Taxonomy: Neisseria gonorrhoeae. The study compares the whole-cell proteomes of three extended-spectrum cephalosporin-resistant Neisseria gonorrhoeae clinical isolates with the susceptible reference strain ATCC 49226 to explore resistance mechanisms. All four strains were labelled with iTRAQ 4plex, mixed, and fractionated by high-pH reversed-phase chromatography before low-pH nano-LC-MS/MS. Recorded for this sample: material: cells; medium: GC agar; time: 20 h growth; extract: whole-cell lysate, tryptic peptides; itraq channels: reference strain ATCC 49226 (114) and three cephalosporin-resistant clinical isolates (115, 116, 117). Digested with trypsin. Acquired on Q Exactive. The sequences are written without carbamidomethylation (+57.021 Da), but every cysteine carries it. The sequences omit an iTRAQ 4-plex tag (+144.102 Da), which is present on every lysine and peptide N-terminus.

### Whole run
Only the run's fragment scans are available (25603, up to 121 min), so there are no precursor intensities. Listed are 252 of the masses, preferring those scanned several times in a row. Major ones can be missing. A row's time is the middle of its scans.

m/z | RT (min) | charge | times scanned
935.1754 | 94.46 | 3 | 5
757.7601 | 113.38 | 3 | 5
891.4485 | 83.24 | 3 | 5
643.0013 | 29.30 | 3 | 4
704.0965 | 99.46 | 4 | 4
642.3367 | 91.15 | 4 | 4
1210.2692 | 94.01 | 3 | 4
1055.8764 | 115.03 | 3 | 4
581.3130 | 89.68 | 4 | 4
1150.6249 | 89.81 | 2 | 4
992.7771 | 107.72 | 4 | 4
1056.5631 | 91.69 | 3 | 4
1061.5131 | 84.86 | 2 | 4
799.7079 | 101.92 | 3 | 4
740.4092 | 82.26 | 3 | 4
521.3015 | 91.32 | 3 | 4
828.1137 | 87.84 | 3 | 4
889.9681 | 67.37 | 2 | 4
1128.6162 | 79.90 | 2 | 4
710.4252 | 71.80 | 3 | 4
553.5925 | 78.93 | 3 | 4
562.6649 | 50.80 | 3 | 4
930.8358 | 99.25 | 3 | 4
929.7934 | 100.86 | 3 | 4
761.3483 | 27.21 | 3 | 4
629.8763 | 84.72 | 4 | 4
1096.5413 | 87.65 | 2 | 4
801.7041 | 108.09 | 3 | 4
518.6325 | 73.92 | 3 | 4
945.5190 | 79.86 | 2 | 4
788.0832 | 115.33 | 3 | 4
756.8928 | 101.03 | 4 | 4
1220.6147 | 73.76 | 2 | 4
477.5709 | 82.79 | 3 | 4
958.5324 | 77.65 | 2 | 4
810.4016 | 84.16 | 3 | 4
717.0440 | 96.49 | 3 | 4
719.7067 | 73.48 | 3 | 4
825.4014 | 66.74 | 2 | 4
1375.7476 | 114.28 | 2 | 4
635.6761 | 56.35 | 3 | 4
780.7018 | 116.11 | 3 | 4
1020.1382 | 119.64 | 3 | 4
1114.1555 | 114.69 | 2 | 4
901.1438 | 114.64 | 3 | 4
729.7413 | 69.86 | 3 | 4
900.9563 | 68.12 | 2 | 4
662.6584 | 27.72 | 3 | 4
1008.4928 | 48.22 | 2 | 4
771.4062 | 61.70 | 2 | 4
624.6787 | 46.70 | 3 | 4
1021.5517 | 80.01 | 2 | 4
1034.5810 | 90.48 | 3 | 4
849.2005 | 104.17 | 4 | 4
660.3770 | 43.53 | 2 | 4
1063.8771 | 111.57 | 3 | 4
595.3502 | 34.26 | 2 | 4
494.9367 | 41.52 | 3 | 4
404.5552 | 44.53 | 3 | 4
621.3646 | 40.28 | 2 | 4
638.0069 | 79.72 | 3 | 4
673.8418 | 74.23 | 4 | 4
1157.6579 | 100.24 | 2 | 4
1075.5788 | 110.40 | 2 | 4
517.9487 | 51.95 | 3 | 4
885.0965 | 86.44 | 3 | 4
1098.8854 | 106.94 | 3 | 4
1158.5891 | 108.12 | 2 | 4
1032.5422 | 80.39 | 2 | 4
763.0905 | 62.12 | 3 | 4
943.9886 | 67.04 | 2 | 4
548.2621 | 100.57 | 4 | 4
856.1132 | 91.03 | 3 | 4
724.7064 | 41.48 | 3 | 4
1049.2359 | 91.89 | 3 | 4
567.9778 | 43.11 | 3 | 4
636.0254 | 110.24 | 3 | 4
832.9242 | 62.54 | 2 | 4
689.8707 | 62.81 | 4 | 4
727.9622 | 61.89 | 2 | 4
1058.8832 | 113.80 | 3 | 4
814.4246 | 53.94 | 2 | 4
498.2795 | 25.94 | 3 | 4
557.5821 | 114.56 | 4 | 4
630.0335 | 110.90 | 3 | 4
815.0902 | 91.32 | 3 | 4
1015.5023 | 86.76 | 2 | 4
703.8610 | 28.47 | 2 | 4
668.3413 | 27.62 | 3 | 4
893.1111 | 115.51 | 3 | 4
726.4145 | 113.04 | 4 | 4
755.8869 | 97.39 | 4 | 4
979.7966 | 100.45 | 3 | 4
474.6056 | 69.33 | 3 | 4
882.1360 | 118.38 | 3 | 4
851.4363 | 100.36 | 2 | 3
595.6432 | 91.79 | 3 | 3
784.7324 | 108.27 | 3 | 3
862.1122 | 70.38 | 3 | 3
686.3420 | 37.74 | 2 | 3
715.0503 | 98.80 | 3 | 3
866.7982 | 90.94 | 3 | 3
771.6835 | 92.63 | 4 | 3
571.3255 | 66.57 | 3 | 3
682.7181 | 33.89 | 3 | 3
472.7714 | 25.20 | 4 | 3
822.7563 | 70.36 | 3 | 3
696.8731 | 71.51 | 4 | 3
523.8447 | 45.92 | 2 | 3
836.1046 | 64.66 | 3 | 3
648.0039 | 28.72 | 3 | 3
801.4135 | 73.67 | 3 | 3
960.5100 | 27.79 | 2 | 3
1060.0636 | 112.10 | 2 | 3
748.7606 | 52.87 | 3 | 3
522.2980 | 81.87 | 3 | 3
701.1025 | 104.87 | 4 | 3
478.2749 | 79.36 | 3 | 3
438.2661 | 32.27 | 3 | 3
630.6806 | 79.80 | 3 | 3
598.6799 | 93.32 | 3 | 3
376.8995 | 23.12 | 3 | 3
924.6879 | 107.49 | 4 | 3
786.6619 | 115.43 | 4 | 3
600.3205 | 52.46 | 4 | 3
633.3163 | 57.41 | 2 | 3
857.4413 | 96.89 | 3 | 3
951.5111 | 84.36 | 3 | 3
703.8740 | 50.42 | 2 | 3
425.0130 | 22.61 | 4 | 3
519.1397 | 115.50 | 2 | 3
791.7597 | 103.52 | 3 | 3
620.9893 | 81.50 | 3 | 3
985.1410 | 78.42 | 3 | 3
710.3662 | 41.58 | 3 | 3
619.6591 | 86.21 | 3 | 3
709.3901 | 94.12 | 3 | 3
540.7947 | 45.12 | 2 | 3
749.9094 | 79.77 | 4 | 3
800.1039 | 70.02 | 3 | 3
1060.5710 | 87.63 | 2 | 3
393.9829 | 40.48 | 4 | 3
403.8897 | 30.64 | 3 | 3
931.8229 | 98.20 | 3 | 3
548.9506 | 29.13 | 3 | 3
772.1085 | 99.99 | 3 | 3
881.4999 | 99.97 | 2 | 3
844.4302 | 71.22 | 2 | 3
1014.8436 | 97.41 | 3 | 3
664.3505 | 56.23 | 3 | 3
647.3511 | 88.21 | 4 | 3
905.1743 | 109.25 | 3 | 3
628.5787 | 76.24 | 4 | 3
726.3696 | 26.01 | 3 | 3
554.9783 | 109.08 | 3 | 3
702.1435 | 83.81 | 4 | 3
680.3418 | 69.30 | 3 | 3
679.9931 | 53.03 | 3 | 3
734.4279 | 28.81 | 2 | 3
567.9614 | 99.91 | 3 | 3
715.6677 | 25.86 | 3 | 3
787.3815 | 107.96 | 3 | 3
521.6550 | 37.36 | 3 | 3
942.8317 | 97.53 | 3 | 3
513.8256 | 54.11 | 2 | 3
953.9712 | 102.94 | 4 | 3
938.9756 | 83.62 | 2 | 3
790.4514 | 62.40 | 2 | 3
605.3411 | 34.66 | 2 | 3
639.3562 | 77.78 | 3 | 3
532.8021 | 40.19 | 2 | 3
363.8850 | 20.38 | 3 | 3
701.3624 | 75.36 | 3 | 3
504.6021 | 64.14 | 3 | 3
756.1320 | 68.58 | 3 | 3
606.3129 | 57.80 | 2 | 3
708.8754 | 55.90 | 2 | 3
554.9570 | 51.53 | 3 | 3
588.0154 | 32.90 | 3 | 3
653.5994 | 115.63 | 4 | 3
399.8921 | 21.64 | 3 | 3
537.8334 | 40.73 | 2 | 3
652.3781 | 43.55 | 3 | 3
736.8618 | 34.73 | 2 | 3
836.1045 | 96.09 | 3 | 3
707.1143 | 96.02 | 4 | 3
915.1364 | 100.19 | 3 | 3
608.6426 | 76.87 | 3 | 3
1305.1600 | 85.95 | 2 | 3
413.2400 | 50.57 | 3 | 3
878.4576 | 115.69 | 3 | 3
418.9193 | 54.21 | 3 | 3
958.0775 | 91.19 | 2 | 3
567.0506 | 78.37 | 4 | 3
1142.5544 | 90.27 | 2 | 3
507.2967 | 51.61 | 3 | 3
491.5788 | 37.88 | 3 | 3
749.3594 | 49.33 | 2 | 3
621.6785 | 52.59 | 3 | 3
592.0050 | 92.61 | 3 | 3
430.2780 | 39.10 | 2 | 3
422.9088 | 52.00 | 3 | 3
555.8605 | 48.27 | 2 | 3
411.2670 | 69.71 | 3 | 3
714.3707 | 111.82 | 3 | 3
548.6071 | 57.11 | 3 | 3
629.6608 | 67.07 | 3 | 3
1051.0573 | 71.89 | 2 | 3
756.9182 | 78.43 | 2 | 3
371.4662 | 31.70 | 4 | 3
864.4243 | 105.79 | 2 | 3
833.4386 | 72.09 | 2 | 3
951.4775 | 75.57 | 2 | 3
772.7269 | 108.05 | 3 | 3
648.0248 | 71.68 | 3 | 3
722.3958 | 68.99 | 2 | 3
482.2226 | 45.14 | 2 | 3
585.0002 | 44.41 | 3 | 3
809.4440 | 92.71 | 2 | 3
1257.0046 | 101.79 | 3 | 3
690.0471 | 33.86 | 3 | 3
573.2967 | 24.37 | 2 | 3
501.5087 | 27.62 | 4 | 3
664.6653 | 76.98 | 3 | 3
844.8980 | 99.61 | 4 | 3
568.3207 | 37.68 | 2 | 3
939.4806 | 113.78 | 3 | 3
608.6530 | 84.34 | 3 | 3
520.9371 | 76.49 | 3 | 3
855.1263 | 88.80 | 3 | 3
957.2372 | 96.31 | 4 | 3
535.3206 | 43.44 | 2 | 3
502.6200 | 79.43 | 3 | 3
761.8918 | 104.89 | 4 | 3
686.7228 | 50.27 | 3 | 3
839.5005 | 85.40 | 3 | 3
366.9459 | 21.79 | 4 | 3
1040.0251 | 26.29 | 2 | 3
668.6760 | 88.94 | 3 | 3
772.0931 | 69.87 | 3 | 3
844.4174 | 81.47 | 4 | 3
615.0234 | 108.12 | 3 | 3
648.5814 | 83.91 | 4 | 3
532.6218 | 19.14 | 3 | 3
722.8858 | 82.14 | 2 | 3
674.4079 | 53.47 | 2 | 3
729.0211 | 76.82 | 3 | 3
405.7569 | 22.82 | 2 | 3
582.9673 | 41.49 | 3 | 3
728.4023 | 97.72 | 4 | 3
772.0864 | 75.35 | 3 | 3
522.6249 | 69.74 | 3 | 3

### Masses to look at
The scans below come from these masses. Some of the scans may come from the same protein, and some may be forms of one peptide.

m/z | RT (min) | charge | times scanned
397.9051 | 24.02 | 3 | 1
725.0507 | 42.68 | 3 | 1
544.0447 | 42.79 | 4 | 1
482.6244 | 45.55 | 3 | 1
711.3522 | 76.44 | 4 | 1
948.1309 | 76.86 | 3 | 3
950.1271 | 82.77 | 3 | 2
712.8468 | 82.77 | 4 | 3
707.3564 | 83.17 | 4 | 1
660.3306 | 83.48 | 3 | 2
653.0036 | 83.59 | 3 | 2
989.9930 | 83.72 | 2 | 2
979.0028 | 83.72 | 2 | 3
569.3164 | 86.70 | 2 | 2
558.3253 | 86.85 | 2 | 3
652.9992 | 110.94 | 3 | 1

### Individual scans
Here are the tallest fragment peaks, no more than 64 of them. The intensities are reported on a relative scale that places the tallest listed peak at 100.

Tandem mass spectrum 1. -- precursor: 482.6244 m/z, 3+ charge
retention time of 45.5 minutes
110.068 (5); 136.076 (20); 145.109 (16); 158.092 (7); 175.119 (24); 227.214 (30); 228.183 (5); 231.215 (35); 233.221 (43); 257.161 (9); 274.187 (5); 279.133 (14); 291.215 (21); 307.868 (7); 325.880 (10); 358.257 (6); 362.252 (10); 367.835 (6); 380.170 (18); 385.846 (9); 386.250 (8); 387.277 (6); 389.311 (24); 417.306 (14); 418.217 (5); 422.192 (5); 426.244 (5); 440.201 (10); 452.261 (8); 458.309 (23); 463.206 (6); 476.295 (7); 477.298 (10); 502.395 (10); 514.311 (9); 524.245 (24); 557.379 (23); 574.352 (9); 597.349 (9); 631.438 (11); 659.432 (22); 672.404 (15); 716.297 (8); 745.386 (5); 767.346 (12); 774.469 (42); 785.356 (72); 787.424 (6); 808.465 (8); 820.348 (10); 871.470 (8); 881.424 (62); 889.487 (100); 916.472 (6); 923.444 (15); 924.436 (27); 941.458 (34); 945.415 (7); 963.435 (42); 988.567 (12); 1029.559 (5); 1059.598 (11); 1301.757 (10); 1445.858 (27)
Explained peaks: whole tag at 145.11; y1-NH3 at 158.09; y1 at 175.12; y2-NH3 at 257.16; y2 at 274.19; y3 at 387.28; a1 at 389.31; b1 at 417.31; y4 at 458.31; a2 at 502.40; y5 at 557.38; a3 at 631.44; b3 at 659.43; y6 at 672.40; b4 at 774.47; y7 at 787.42; b5-H2O at 871.47; b5 at 889.49; y8 at 916.47; y9 at 1029.56; b7 at 1059.60; precursor at 1445.86
Proposed sequence: KLEDDVAIVR, high, 99%

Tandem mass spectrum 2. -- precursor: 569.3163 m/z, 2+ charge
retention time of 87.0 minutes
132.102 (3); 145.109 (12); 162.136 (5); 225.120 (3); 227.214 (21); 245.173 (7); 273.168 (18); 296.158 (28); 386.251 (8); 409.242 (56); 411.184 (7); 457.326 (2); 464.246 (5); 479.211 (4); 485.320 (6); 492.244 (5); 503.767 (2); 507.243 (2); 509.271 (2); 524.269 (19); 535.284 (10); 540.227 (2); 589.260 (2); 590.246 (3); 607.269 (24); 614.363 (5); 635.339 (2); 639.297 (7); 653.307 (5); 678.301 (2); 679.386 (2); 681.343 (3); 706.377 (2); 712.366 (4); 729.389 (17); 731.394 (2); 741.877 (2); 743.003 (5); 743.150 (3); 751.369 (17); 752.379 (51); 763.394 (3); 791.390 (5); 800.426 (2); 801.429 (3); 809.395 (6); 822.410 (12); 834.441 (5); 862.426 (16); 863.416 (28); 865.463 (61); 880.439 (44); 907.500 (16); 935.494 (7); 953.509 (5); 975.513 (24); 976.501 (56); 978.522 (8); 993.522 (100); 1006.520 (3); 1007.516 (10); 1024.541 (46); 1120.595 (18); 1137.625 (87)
Explained peaks: y1 at 132.10; whole tag at 145.11; a1 at 245.17; b1 at 273.17; b2 at 386.25; a3 at 457.33; internal LVED[+21.9819] at 479.21; b3 at 485.32; y5 at 524.27; b4 at 614.36; y6 at 653.31; b5 at 751.37; y7 at 752.38; b6 at 822.41; y8 at 865.46; a7 at 907.50; b7 at 935.49; precursor at 1137.63
Proposed sequence: QLVEDALAL with a sodium ion in place of a proton (+21.982 Da); the site is not settled, fairly high, 90%

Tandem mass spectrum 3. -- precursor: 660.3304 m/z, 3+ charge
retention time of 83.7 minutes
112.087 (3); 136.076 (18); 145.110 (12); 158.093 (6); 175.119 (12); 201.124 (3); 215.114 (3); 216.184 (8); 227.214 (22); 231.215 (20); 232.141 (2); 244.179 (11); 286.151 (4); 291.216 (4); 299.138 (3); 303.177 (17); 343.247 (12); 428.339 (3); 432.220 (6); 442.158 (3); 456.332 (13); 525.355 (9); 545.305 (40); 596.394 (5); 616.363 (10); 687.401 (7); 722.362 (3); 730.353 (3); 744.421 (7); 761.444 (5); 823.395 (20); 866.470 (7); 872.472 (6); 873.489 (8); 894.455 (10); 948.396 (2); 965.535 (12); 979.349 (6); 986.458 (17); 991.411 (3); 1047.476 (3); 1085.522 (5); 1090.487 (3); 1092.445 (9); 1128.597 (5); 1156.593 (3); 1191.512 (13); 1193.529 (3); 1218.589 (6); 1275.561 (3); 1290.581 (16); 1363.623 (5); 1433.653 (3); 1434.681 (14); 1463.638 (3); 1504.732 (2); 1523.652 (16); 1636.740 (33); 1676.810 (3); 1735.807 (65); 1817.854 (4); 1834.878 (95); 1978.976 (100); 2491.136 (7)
Explained peaks: none
Proposed sequence: unknown

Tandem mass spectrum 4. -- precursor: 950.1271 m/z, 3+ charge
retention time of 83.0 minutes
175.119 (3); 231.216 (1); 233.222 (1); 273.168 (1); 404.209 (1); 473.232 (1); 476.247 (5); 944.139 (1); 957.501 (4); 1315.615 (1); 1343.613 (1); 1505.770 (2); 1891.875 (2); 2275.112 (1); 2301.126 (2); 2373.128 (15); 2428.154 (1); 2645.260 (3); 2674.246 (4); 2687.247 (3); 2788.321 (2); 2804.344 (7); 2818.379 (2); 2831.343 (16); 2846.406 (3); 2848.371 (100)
Explained peaks: y1 at 175.12; b2 at 273.17; b3 at 404.21; b4-H2O at 473.23; y4 at 476.25; y9 at 957.50; y24-NH3^2 at 1315.62; b11 at 1343.61; y14 at 1505.77; b16 at 1891.88; b21 at 2373.13; y22-NH3 at 2428.15; b24 at 2674.25; precursor at 2848.37
Proposed sequence: GAMSPLENFTEGSTFRPVIGDTAER with a sodium ion in place of a proton (+21.982 Da) (unlocalised), low, 40%

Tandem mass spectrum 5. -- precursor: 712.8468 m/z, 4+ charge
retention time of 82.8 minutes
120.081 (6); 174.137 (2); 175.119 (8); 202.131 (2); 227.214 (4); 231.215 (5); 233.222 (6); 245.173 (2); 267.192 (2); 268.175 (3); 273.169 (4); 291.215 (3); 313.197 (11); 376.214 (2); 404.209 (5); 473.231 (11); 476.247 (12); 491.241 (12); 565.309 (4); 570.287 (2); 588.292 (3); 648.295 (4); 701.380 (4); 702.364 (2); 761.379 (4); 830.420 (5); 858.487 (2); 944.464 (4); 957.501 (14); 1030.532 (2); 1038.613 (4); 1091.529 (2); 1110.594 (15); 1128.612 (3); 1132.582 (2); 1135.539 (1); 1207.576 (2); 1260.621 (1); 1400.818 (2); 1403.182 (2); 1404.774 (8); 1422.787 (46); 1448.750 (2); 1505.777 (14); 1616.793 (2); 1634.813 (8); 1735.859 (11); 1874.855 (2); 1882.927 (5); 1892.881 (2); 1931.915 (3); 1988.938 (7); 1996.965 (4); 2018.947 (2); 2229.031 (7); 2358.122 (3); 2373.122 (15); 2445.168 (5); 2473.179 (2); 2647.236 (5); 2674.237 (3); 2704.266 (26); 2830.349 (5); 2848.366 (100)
Explained peaks: F immonium at 120.08; a1 at 174.14; y1 at 175.12; b1 at 202.13; a2 at 245.17; b2 at 273.17; a3 at 376.21; b3 at 404.21; b4-H2O at 473.23; y4 at 476.25; b4 at 491.24; b5-H2O at 570.29; b5 at 588.29; y6 at 648.30; b6 at 701.38; y7 at 761.38; y9 at 957.50; y13 at 1448.75; y14 at 1505.78; y15-H2O at 1616.79; y15 at 1634.81; y16 at 1735.86; b16-NH3 at 1874.86; y17 at 1882.93; b17 at 1988.94; y18 at 1996.97; y21 at 2358.12; b21 at 2373.12; y22 at 2445.17; y24 at 2647.24; b24 at 2674.24; precursor at 2848.37
Proposed sequence: GAMSPLENFTEGSTFRPVIGDTAER plus a sodium ion in place of a proton (+21.982 Da), site not determined, fairly high, 90%

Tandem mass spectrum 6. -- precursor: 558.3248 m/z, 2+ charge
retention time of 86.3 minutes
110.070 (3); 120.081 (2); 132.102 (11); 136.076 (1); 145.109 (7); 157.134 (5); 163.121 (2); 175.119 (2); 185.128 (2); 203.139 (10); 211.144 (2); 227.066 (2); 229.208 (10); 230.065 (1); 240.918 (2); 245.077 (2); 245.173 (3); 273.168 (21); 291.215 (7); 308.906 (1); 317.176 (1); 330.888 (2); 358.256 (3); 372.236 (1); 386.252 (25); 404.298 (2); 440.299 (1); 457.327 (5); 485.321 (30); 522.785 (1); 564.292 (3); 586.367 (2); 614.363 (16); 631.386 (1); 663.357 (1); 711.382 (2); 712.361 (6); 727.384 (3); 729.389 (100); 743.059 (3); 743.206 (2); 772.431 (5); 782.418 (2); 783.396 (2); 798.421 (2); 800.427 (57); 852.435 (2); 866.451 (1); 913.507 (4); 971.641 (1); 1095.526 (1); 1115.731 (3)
Against scan 2, this peptide measures about 21.98 Da lighter. Recurring here: scan 2's b1, b2, b3, b4 and y1. Shifted by that mass: that scan's b5 to 729.39, b6 to 800.43, b7 to 913.51.
Explained peaks: y1 at 132.10; whole tag at 145.11; y2-H2O at 185.13; y2 at 203.14; internal ED-H2O at 227.07; internal ED at 245.08; a1 at 245.17; b1 at 273.17; a2 at 358.26; b2 at 386.25; a3 at 457.33; b3 at 485.32; a4 at 586.37; b4 at 614.36; b5-H2O at 711.38; b5-NH3 at 712.36; b5 at 729.39; a6 at 772.43; b6-H2O at 782.42; b6-NH3 at 783.40; b6 at 800.43; b7 at 913.51
Proposed sequence: QLVEDALAL, high, 99%

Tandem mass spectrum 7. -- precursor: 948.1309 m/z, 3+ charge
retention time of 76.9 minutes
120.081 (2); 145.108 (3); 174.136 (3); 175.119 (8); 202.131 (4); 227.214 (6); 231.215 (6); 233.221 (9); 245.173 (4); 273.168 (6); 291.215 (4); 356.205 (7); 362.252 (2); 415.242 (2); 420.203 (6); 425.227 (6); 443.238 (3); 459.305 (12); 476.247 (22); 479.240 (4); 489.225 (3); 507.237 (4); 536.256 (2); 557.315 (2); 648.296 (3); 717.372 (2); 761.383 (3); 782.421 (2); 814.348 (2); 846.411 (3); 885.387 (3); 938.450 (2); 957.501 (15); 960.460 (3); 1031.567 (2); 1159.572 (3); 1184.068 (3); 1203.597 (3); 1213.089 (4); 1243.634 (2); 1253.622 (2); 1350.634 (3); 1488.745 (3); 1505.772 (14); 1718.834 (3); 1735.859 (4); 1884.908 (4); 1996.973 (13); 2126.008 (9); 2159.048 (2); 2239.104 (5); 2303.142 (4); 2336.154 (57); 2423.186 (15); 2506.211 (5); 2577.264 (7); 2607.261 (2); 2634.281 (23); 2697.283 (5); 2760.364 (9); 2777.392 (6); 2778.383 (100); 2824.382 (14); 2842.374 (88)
Against scan 5, this peptide measures about 5.99 Da lighter. Shared peaks include that scan's y1, y4, y6, y7, y9, y14, y16 and y18.
Explained peaks: F immonium at 120.08; whole tag at 145.11; a1 at 174.14; y1 at 175.12; b1 at 202.13; a2 at 245.17; b2 at 273.17; b3-CH4SO at 356.21; b3 at 420.20; b4-CH4SO at 443.24; y4 at 476.25; a4 at 479.24; b4-H2O at 489.23; b4 at 507.24; y6 at 648.30; b6 at 717.37; y7 at 761.38; b7-CH4SO at 782.42; b7 at 846.41; y9 at 957.50; b8 at 960.46; y21-H2O^2 at 1159.57; b21^2 at 1184.07; y11-NH3 at 1243.63; y14-NH3 at 1488.75; y14 at 1505.77; y16-NH3 at 1718.83; y16 at 1735.86; y18 at 1996.97; y19 at 2126.01; y20 at 2239.10; b21-CH4SO at 2303.14; y21 at 2336.15; y22 at 2423.19; y23-CH4SO at 2506.21; y24-CH4SO at 2577.26; precursor at 2842.37
Proposed sequence: GAM[+15.9949]SPLENFTEGSTFRPVIGDTAER, high, 99%

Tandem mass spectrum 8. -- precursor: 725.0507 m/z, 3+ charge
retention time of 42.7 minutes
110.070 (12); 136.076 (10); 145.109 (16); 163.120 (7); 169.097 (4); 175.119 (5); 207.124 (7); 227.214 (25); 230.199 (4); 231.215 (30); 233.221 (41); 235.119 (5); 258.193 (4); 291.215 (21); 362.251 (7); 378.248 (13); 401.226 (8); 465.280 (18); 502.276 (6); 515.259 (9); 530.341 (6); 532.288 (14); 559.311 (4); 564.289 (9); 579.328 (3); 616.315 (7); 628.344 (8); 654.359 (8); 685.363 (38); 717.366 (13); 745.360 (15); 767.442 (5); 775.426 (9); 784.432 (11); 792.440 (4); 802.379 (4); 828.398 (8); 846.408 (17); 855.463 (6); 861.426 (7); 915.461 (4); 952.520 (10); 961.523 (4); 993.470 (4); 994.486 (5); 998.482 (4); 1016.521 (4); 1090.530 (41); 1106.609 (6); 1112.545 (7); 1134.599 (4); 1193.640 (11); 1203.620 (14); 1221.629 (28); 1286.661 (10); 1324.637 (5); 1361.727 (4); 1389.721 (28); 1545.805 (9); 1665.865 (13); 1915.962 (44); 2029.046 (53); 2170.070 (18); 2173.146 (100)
Explained peaks: Y immonium at 136.08; whole tag at 145.11; a1 at 230.20; b1 at 258.19; y1 at 291.22; y2 at 378.25; y3 at 465.28; b9^2 at 532.29; b4 at 579.33; y4 at 628.34; y5 at 685.36; b6-NH3 at 775.43; y6 at 784.43; b6 at 792.44; y7 at 855.46; y8 at 952.52; a10 at 1106.61; b10 at 1134.60; a11 at 1193.64; b11-H2O at 1203.62; b11 at 1221.63; a13 at 1361.73; b13 at 1389.72; b15 at 1545.81; y16 at 1665.87; y18 at 1915.96; precursor at 2173.15
Proposed sequence: LSYAGRPSSASPAVGYSSK, fairly high, 90%
Apparently also in the isolation window: TAGQGGETPHPFEANPPYR (3+, m/z 724.02): y1 at 175.12; b4 at 502.28; b6 at 616.32; y6 at 717.37; b7 at 745.36; b8 at 846.41; y9 at 1090.53; b12 at 1324.64

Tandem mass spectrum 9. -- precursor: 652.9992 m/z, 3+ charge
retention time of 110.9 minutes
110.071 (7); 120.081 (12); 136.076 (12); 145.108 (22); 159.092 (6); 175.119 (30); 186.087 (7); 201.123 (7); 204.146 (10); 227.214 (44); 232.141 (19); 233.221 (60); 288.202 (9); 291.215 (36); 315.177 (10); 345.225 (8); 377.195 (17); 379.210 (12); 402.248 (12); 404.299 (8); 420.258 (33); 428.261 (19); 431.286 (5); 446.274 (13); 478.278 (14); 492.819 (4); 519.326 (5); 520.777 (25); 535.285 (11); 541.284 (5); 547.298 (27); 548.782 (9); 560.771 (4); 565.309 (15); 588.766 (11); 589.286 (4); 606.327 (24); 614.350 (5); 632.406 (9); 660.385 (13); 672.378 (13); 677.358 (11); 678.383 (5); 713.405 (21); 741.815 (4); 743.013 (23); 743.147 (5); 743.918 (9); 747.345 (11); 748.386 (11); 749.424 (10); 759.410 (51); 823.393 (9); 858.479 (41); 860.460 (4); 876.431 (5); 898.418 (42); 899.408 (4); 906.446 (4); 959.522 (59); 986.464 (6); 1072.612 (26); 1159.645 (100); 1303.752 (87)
Explained peaks: Y immonium at 136.08; whole tag at 145.11; y1 at 175.12; y2 at 232.14; y7 at 823.39; y8 at 986.46
Proposed sequence: VVLCAGQVYYDLEAGR, low, 55%

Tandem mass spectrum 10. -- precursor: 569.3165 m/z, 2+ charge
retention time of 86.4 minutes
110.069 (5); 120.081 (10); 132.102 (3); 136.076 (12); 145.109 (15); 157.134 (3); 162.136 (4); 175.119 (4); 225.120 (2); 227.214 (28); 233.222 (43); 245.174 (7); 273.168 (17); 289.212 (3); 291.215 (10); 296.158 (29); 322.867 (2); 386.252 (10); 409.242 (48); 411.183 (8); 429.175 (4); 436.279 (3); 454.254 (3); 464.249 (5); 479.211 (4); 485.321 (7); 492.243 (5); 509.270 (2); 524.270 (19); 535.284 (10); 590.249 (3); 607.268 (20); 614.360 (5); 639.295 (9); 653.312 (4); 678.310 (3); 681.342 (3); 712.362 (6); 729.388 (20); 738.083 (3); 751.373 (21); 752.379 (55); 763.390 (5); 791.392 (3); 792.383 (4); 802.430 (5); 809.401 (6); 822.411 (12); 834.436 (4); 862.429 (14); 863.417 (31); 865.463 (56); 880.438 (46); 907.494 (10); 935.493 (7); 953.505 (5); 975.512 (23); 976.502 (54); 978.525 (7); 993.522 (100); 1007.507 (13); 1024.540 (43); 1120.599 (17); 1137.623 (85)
Same precursor as scan 2. The peaks in common include that scan's b5, b6, b7, y1, y5, y6, y7 and y8.
Explained peaks: y1 at 132.10; whole tag at 145.11; a1 at 245.17; b1 at 273.17; b2 at 386.25; internal LVED[+21.9819] at 479.21; b3 at 485.32; y5 at 524.27; b4 at 614.36; y6 at 653.31; b5 at 751.37; y7 at 752.38; b6 at 822.41; y8 at 865.46; a7 at 907.49; b7 at 935.49; precursor at 1137.62
Proposed sequence: QLVEDALAL plus a sodium ion in place of a proton (+21.982 Da), site not determined, fairly high, 90%

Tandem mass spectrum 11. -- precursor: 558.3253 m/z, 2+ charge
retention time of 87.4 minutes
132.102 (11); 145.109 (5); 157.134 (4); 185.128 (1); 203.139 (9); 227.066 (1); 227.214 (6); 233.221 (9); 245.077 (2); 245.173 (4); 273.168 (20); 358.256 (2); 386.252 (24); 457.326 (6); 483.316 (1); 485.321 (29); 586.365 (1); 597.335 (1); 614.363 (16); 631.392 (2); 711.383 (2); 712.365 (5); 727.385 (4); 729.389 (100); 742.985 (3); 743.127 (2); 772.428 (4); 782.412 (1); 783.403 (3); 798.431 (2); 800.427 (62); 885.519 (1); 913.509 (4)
The same precursor as scan 6. Recurring here: that scan's b2, b3, b4, b5, b6, b7, y1 and y2.
Explained peaks: y1 at 132.10; whole tag at 145.11; y2-H2O at 185.13; y2 at 203.14; internal ED-H2O at 227.07; internal ED at 245.08; a1 at 245.17; b1 at 273.17; a2 at 358.26; b2 at 386.25; a3 at 457.33; b3 at 485.32; a4 at 586.37; b4-NH3 at 597.34; b4 at 614.36; b5-H2O at 711.38; b5-NH3 at 712.37; b5 at 729.39; a6 at 772.43; b6-H2O at 782.41; b6-NH3 at 783.40; b6 at 800.43; a7 at 885.52; b7 at 913.51
Proposed sequence: QLVEDALAL, high, 99%

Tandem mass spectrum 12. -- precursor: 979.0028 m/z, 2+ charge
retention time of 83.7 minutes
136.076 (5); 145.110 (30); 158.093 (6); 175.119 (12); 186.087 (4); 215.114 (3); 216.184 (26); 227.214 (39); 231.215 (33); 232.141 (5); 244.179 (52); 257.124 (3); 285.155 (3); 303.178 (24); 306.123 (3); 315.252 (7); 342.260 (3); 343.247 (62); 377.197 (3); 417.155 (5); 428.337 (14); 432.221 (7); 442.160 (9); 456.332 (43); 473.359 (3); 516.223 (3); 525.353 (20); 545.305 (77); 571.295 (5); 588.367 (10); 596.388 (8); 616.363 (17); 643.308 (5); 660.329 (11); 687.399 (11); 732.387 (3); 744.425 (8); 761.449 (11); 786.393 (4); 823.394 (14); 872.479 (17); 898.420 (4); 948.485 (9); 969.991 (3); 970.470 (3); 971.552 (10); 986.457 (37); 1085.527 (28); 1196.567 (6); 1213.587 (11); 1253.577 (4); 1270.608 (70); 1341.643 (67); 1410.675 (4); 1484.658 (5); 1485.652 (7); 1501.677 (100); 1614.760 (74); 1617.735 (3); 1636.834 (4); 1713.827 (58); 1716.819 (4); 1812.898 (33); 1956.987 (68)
Explained peaks: Y immonium at 136.08; whole tag at 145.11; y1-NH3 at 158.09; y1 at 175.12; internal GQ at 186.09; y2-NH3 at 215.11; a1 at 216.18; y2 at 232.14; b1 at 244.18; internal AGQ at 257.12; internal GQV at 285.16; y3 at 303.18; a2 at 315.25; b2 at 343.25; internal CAGQ at 417.16; a3 at 428.34; y4 at 432.22; internal YYD at 442.16; b3 at 456.33; y5 at 545.31; a4 at 588.37; b4 at 616.36; y6-NH3 at 643.31; y6 at 660.33; b5 at 687.40; b6 at 744.43; y7 at 823.39; b7 at 872.48; precursor-H2O^2 at 969.99; b8 at 971.55; y8 at 986.46; y9 at 1085.53; y10-NH3 at 1196.57; y10 at 1213.59; y11-NH3 at 1253.58; y11 at 1270.61; y12 at 1341.64; y13-NH3 at 1484.66; y13-NH3 M+1 at 1485.65; y13 at 1501.68; y14 at 1614.76; y15 at 1713.83; precursor at 1956.99
Proposed sequence: VVLCAGQVYYDLEAGR, high, 99%

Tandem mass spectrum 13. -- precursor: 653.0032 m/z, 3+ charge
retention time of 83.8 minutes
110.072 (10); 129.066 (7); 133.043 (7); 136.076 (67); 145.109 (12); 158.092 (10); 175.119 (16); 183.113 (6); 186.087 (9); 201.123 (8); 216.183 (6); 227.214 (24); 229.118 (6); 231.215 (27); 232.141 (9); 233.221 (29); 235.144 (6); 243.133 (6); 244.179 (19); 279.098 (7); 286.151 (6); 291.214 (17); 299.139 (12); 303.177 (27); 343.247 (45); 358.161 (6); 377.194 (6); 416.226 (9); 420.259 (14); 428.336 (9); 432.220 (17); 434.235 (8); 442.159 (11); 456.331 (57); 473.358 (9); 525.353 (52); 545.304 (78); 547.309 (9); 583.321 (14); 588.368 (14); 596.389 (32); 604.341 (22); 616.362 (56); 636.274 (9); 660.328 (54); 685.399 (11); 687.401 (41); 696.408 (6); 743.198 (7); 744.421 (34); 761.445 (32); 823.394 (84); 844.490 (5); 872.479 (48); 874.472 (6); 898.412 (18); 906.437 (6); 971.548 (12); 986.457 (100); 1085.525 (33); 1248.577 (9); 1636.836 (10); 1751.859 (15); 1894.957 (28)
Same neutral mass as scan 12, at another charge and at about the same time. The peaks in common include scan 12's y2, y3, y4, y5, y6, y7, y8 and y9.
Explained peaks: internal AG at 129.07; C(cam) immonium at 133.04; Y immonium at 136.08; whole tag at 145.11; y1-NH3 at 158.09; y1 at 175.12; internal GQ at 186.09; internal DL-CO at 201.12; a1 at 216.18; internal DL at 229.12; y2 at 232.14; internal LE at 243.13; b1 at 244.18; internal YD at 279.10; y3-NH3 at 286.15; y3 at 303.18; b2 at 343.25; internal DLE at 358.16; a3 at 428.34; y4 at 432.22; internal YYD at 442.16; b3 at 456.33; y5 at 545.30; a4 at 588.37; b4 at 616.36; y6 at 660.33; b5 at 687.40; b6 at 744.42; y7 at 823.39; a7 at 844.49; b7 at 872.48; b8 at 971.55; y8 at 986.46; y9 at 1085.53
Proposed sequence: VVLCAGQVYYDLEAGR, high, 99%

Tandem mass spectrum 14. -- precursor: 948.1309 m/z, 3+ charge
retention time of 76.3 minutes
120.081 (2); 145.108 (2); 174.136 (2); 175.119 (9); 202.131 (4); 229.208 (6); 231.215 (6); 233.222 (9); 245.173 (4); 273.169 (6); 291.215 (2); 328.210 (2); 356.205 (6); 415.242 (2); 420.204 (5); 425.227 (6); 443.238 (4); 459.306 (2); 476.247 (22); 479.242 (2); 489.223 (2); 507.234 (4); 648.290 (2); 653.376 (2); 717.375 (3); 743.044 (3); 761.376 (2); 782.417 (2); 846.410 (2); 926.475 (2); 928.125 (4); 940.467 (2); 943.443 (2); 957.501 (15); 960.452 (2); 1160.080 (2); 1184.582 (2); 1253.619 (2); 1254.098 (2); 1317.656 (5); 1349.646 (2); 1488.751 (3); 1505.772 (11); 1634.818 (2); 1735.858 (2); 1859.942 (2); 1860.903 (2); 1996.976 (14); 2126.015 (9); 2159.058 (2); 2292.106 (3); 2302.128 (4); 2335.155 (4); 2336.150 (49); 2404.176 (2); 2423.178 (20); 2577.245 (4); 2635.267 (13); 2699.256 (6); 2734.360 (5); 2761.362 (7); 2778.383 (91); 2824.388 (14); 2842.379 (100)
Same precursor as scan 7. Recurring here: scan 7's y7, y9, y14, y16, y18, y19, y21 and y22.
Explained peaks: F immonium at 120.08; whole tag at 145.11; a1 at 174.14; y1 at 175.12; b1 at 202.13; a2 at 245.17; b2 at 273.17; b3-CH4SO at 356.21; b3 at 420.20; b4-CH4SO at 443.24; y4 at 476.25; a4 at 479.24; b4-H2O at 489.22; b4 at 507.23; y6 at 648.29; b6-CH4SO at 653.38; b6 at 717.38; y7 at 761.38; b7-CH4SO at 782.42; b7 at 846.41; y9-NH3 at 940.47; b16^2 at 943.44; y9 at 957.50; b8 at 960.45; y21-NH3^2 at 1160.08; y14-NH3 at 1488.75; y14 at 1505.77; y15 at 1634.82; y16 at 1735.86; y18 at 1996.98; y19 at 2126.02; y21 at 2336.15; b22-CH4SO at 2404.18; y22 at 2423.18; y24-CH4SO at 2577.25; precursor at 2842.38
Proposed sequence: GAM[+15.9949]SPLENFTEGSTFRPVIGDTAER, high, 99%

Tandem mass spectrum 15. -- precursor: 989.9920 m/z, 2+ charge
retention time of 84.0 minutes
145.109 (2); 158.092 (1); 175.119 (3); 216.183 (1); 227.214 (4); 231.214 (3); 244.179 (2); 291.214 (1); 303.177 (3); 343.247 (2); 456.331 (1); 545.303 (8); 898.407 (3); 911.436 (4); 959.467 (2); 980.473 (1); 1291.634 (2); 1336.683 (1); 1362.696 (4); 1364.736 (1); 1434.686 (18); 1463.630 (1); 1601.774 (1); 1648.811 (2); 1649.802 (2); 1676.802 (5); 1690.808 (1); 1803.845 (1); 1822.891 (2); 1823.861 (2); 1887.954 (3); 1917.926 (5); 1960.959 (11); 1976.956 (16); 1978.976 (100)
Explained peaks: whole tag at 145.11; y1-NH3 at 158.09; y1 at 175.12; a1 at 216.18; b1 at 244.18; y3 at 303.18; b2 at 343.25; b3 at 456.33; y5 at 545.30; b11 at 1434.69; a13 at 1648.81; a13 M+1 at 1649.80; b13 at 1676.80; precursor at 1978.98
Proposed sequence: VVLCAGQVYYDLEAGR + a sodium ion in place of a proton (+21.982 Da) (site open), low, 40%

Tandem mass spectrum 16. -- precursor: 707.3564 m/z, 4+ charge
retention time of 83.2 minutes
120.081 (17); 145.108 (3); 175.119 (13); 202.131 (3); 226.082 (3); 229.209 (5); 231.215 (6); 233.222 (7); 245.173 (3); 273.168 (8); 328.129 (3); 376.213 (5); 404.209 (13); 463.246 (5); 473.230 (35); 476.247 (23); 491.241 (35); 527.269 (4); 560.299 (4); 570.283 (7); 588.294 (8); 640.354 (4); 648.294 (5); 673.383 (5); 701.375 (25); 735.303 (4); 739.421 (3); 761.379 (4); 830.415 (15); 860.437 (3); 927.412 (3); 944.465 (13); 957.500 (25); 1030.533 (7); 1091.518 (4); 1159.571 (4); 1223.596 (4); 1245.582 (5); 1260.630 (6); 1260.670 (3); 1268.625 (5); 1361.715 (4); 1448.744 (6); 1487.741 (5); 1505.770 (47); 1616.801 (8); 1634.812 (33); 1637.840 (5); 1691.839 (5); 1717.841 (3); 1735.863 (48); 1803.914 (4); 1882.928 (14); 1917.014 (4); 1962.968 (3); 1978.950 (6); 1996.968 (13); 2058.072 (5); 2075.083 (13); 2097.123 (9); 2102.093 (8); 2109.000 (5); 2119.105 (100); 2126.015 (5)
Against scan 7, this peptide measures about 15.97 Da lighter. The peaks in common include scan 7's y4, y6, y7, y9, y14, y16, y18 and y19. Shifted by that mass: scan 7's b8 to 944.47.
Explained peaks: F immonium at 120.08; whole tag at 145.11; y1 at 175.12; b1 at 202.13; a2 at 245.17; b2 at 273.17; a3 at 376.21; b3 at 404.21; a4 at 463.25; b4-H2O at 473.23; y4 at 476.25; b4 at 491.24; a5 at 560.30; b5-H2O at 570.28; b5 at 588.29; y6 at 648.29; a6 at 673.38; b6 at 701.38; y7 at 761.38; b7 at 830.42; b8 at 944.47; y9 at 957.50; y21-H2O^2 at 1159.57; y11 at 1260.67; y12 at 1361.72; y13 at 1448.74; y14 at 1505.77; y15-H2O at 1616.80; y15 at 1634.81; y16-H2O at 1717.84; y16 at 1735.86; y17 at 1882.93; y18-H2O at 1978.95; y18 at 1996.97; y19-NH3 at 2109.00; y19 at 2126.02
Proposed sequence: GAMSPLENFTEGSTFRPVIGDTAER, fairly high, 90%

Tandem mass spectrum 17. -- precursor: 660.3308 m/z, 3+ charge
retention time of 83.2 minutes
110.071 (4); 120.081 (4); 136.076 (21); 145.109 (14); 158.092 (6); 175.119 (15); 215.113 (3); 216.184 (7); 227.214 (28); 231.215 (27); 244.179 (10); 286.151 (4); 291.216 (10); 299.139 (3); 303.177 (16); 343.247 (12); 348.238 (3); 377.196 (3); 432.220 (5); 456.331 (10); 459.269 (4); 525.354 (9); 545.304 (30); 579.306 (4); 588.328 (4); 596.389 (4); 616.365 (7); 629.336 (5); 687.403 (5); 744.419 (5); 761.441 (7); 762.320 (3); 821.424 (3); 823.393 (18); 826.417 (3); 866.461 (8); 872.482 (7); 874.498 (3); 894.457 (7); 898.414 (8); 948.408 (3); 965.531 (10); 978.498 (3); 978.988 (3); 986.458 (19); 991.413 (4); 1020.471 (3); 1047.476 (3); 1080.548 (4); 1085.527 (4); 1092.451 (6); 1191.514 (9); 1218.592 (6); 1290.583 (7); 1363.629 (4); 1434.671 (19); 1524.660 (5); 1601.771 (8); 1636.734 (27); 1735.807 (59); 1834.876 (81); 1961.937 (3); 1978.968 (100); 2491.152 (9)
Explained peaks: none
Proposed sequence: no confident match

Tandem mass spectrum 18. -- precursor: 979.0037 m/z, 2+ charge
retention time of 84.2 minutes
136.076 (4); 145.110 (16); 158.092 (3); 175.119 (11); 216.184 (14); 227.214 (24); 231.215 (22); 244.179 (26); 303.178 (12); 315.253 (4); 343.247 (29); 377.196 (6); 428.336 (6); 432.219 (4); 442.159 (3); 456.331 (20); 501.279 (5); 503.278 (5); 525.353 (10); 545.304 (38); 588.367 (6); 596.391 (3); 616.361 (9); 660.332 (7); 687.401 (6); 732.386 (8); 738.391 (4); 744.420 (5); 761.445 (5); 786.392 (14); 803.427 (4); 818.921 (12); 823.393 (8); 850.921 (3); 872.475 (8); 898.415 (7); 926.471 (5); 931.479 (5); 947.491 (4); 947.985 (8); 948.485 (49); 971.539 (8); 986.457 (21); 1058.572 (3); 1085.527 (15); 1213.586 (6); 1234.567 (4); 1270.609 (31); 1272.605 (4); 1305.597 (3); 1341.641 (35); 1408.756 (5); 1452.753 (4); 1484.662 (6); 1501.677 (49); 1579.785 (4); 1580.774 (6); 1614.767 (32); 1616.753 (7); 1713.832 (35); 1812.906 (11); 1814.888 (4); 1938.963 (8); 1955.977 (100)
The same precursor as scan 12. Shared peaks include that scan's y8, y9, y10, y11, y12, y13, y14 and y15.
Explained peaks: Y immonium at 136.08; whole tag at 145.11; y1-NH3 at 158.09; y1 at 175.12; a1 at 216.18; b1 at 244.18; y3 at 303.18; a2 at 315.25; b2 at 343.25; a3 at 428.34; y4 at 432.22; internal YYD at 442.16; b3 at 456.33; y5 at 545.30; a4 at 588.37; b4 at 616.36; y6 at 660.33; b5 at 687.40; b6 at 744.42; y7 at 823.39; b7 at 872.48; b8 at 971.54; y8 at 986.46; y9 at 1085.53; y10 at 1213.59; y11 at 1270.61; y12 at 1341.64; y13-NH3 at 1484.66; y13 at 1501.68; y14 at 1614.77; y15 at 1713.83
Proposed sequence: VVLCAGQVYYDLEAGR, high, 99%

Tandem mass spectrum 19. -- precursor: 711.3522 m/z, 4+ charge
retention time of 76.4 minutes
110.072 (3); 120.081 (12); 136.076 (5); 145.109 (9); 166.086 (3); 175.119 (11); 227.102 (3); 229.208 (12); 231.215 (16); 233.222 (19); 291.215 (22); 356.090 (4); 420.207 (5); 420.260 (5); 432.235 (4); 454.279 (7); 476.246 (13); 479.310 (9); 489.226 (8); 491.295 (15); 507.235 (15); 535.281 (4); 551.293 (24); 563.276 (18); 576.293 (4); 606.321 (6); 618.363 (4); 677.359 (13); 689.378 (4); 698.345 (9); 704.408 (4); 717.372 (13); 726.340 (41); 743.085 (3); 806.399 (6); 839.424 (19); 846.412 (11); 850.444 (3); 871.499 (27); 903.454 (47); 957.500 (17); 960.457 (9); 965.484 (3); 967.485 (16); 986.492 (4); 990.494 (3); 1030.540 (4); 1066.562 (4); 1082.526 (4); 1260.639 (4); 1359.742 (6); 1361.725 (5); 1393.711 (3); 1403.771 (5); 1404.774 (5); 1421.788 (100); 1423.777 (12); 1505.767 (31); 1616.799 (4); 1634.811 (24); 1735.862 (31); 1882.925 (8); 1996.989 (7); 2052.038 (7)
The same neutral mass as scan 7, at another charge and at about the same time. Shared peaks include that scan's b7, b8, y1, y4, y9, y14, y16 and y18.
Explained peaks: F immonium at 120.08; whole tag at 145.11; y1 at 175.12; b3 at 420.21; y4 at 476.25; b4-H2O at 489.23; b4 at 507.24; a6 at 689.38; b6 at 717.37; b7 at 846.41; y9 at 957.50; b8 at 960.46; y12 at 1361.73; y14 at 1505.77; y15-H2O at 1616.80; y15 at 1634.81; y16 at 1735.86; y17 at 1882.93; y18 at 1996.99
Proposed sequence: GAM[+15.9949]SPLENFTEGSTFRPVIGDTAER, high, 99%

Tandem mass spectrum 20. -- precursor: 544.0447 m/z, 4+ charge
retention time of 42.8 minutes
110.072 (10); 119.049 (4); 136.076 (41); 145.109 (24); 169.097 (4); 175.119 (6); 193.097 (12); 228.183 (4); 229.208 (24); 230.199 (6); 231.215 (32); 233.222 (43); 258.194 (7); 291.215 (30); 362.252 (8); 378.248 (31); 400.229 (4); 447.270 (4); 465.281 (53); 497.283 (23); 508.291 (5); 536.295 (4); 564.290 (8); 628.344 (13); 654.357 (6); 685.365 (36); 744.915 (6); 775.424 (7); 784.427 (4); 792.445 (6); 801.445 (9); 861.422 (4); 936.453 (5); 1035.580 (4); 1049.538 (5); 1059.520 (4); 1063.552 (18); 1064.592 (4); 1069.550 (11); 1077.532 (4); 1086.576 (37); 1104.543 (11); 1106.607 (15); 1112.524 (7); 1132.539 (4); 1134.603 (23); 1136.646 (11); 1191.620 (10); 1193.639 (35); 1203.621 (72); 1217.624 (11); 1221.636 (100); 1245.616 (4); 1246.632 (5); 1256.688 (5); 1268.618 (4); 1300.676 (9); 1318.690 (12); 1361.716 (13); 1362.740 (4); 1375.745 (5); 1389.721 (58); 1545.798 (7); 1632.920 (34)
The same neutral mass as scan 8, in a different charge state and at about the same time. Recurring here: scan 8's b11, b13, y1, y2, y3, y4, y5 and y6.
Explained peaks: Y immonium at 136.08; whole tag at 145.11; internal PA at 169.10; a1 at 230.20; b1 at 258.19; y1 at 291.22; y2 at 378.25; y3-H2O at 447.27; y3 at 465.28; b3 at 508.29; y4 at 628.34; y5 at 685.37; b6-NH3 at 775.42; y6 at 784.43; b6 at 792.45; a10 at 1106.61; b10 at 1134.60; a11 at 1193.64; b11-H2O at 1203.62; b11 at 1221.64; b12-H2O at 1300.68; b12 at 1318.69; b13 at 1389.72
Proposed sequence: LSYAGRPSSASPAVGYSSK, high, 99%

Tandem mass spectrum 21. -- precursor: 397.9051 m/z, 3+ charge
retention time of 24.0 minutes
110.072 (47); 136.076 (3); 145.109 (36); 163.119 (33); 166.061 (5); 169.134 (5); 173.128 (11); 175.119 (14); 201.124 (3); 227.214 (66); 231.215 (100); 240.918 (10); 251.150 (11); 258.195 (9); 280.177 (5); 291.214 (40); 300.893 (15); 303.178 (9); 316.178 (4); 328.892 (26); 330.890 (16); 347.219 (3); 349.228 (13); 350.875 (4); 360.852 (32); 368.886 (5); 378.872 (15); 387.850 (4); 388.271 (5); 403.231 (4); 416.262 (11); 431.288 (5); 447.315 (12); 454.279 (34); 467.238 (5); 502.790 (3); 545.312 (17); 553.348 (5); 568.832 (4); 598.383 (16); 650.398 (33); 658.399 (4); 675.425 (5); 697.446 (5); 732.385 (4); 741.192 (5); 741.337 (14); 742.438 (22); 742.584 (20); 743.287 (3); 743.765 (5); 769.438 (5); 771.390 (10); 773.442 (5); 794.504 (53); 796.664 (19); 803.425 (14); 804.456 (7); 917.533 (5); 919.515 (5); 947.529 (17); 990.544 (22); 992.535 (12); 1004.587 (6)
Explained peaks: none
Proposed sequence: unidentified

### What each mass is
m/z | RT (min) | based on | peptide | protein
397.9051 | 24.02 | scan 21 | unknown | -
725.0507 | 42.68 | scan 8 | LSYAGRPSSASPAVGYSSK | sucA
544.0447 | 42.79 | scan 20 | LSYAGRPSSASPAVGYSSK | sucA
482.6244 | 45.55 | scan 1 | KLEDDVAIVR | sucA
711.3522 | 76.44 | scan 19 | GAM[+15.9949]SPLENFTEGSTFRPVIGDTAER | sucA
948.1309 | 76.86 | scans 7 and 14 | GAM[+15.9949]SPLENFTEGSTFRPVIGDTAER | sucA
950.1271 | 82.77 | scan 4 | GAMSPLENFTEGSTFRPVIGDTAER with a sodium ion in place of a proton (+21.982 Da) (unlocalised) (only a guess) | sucA, if the peptide is right
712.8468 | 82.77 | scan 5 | GAMSPLENFTEGSTFRPVIGDTAER with a sodium ion in place of a proton (+21.982 Da); the site is not settled | sucA
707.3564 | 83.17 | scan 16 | GAMSPLENFTEGSTFRPVIGDTAER | sucA
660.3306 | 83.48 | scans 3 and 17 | unknown | -
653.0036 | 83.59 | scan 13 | VVLCAGQVYYDLEAGR | sucA
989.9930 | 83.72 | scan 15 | VVLCAGQVYYDLEAGR, carrying a sodium ion in place of a proton (+21.982 Da) at an undetermined site (only a guess) | sucA, if the peptide is right
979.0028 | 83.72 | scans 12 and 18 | VVLCAGQVYYDLEAGR | sucA
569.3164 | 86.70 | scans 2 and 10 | QLVEDALAL with a sodium ion in place of a proton (+21.982 Da) (unlocalised) | sucA
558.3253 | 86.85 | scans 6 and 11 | QLVEDALAL | sucA
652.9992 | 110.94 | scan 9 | VVLCAGQVYYDLEAGR (uncertain) | sucA, if the peptide is right

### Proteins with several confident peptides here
- Scans 1, 2, 5, 6, 7, 8, 10, 11, 12, 13, 14, 16, 18, 19 and 20: 5 peptides of 2-oxoglutarate dehydrogenase E1 component (sucA, A0AB74ERB0). These scans cover residues 821-845, 854-869, 873-882, 937-955 and 962-970 of its 970 residues. Scans 4, 9 and 15 may belong here too.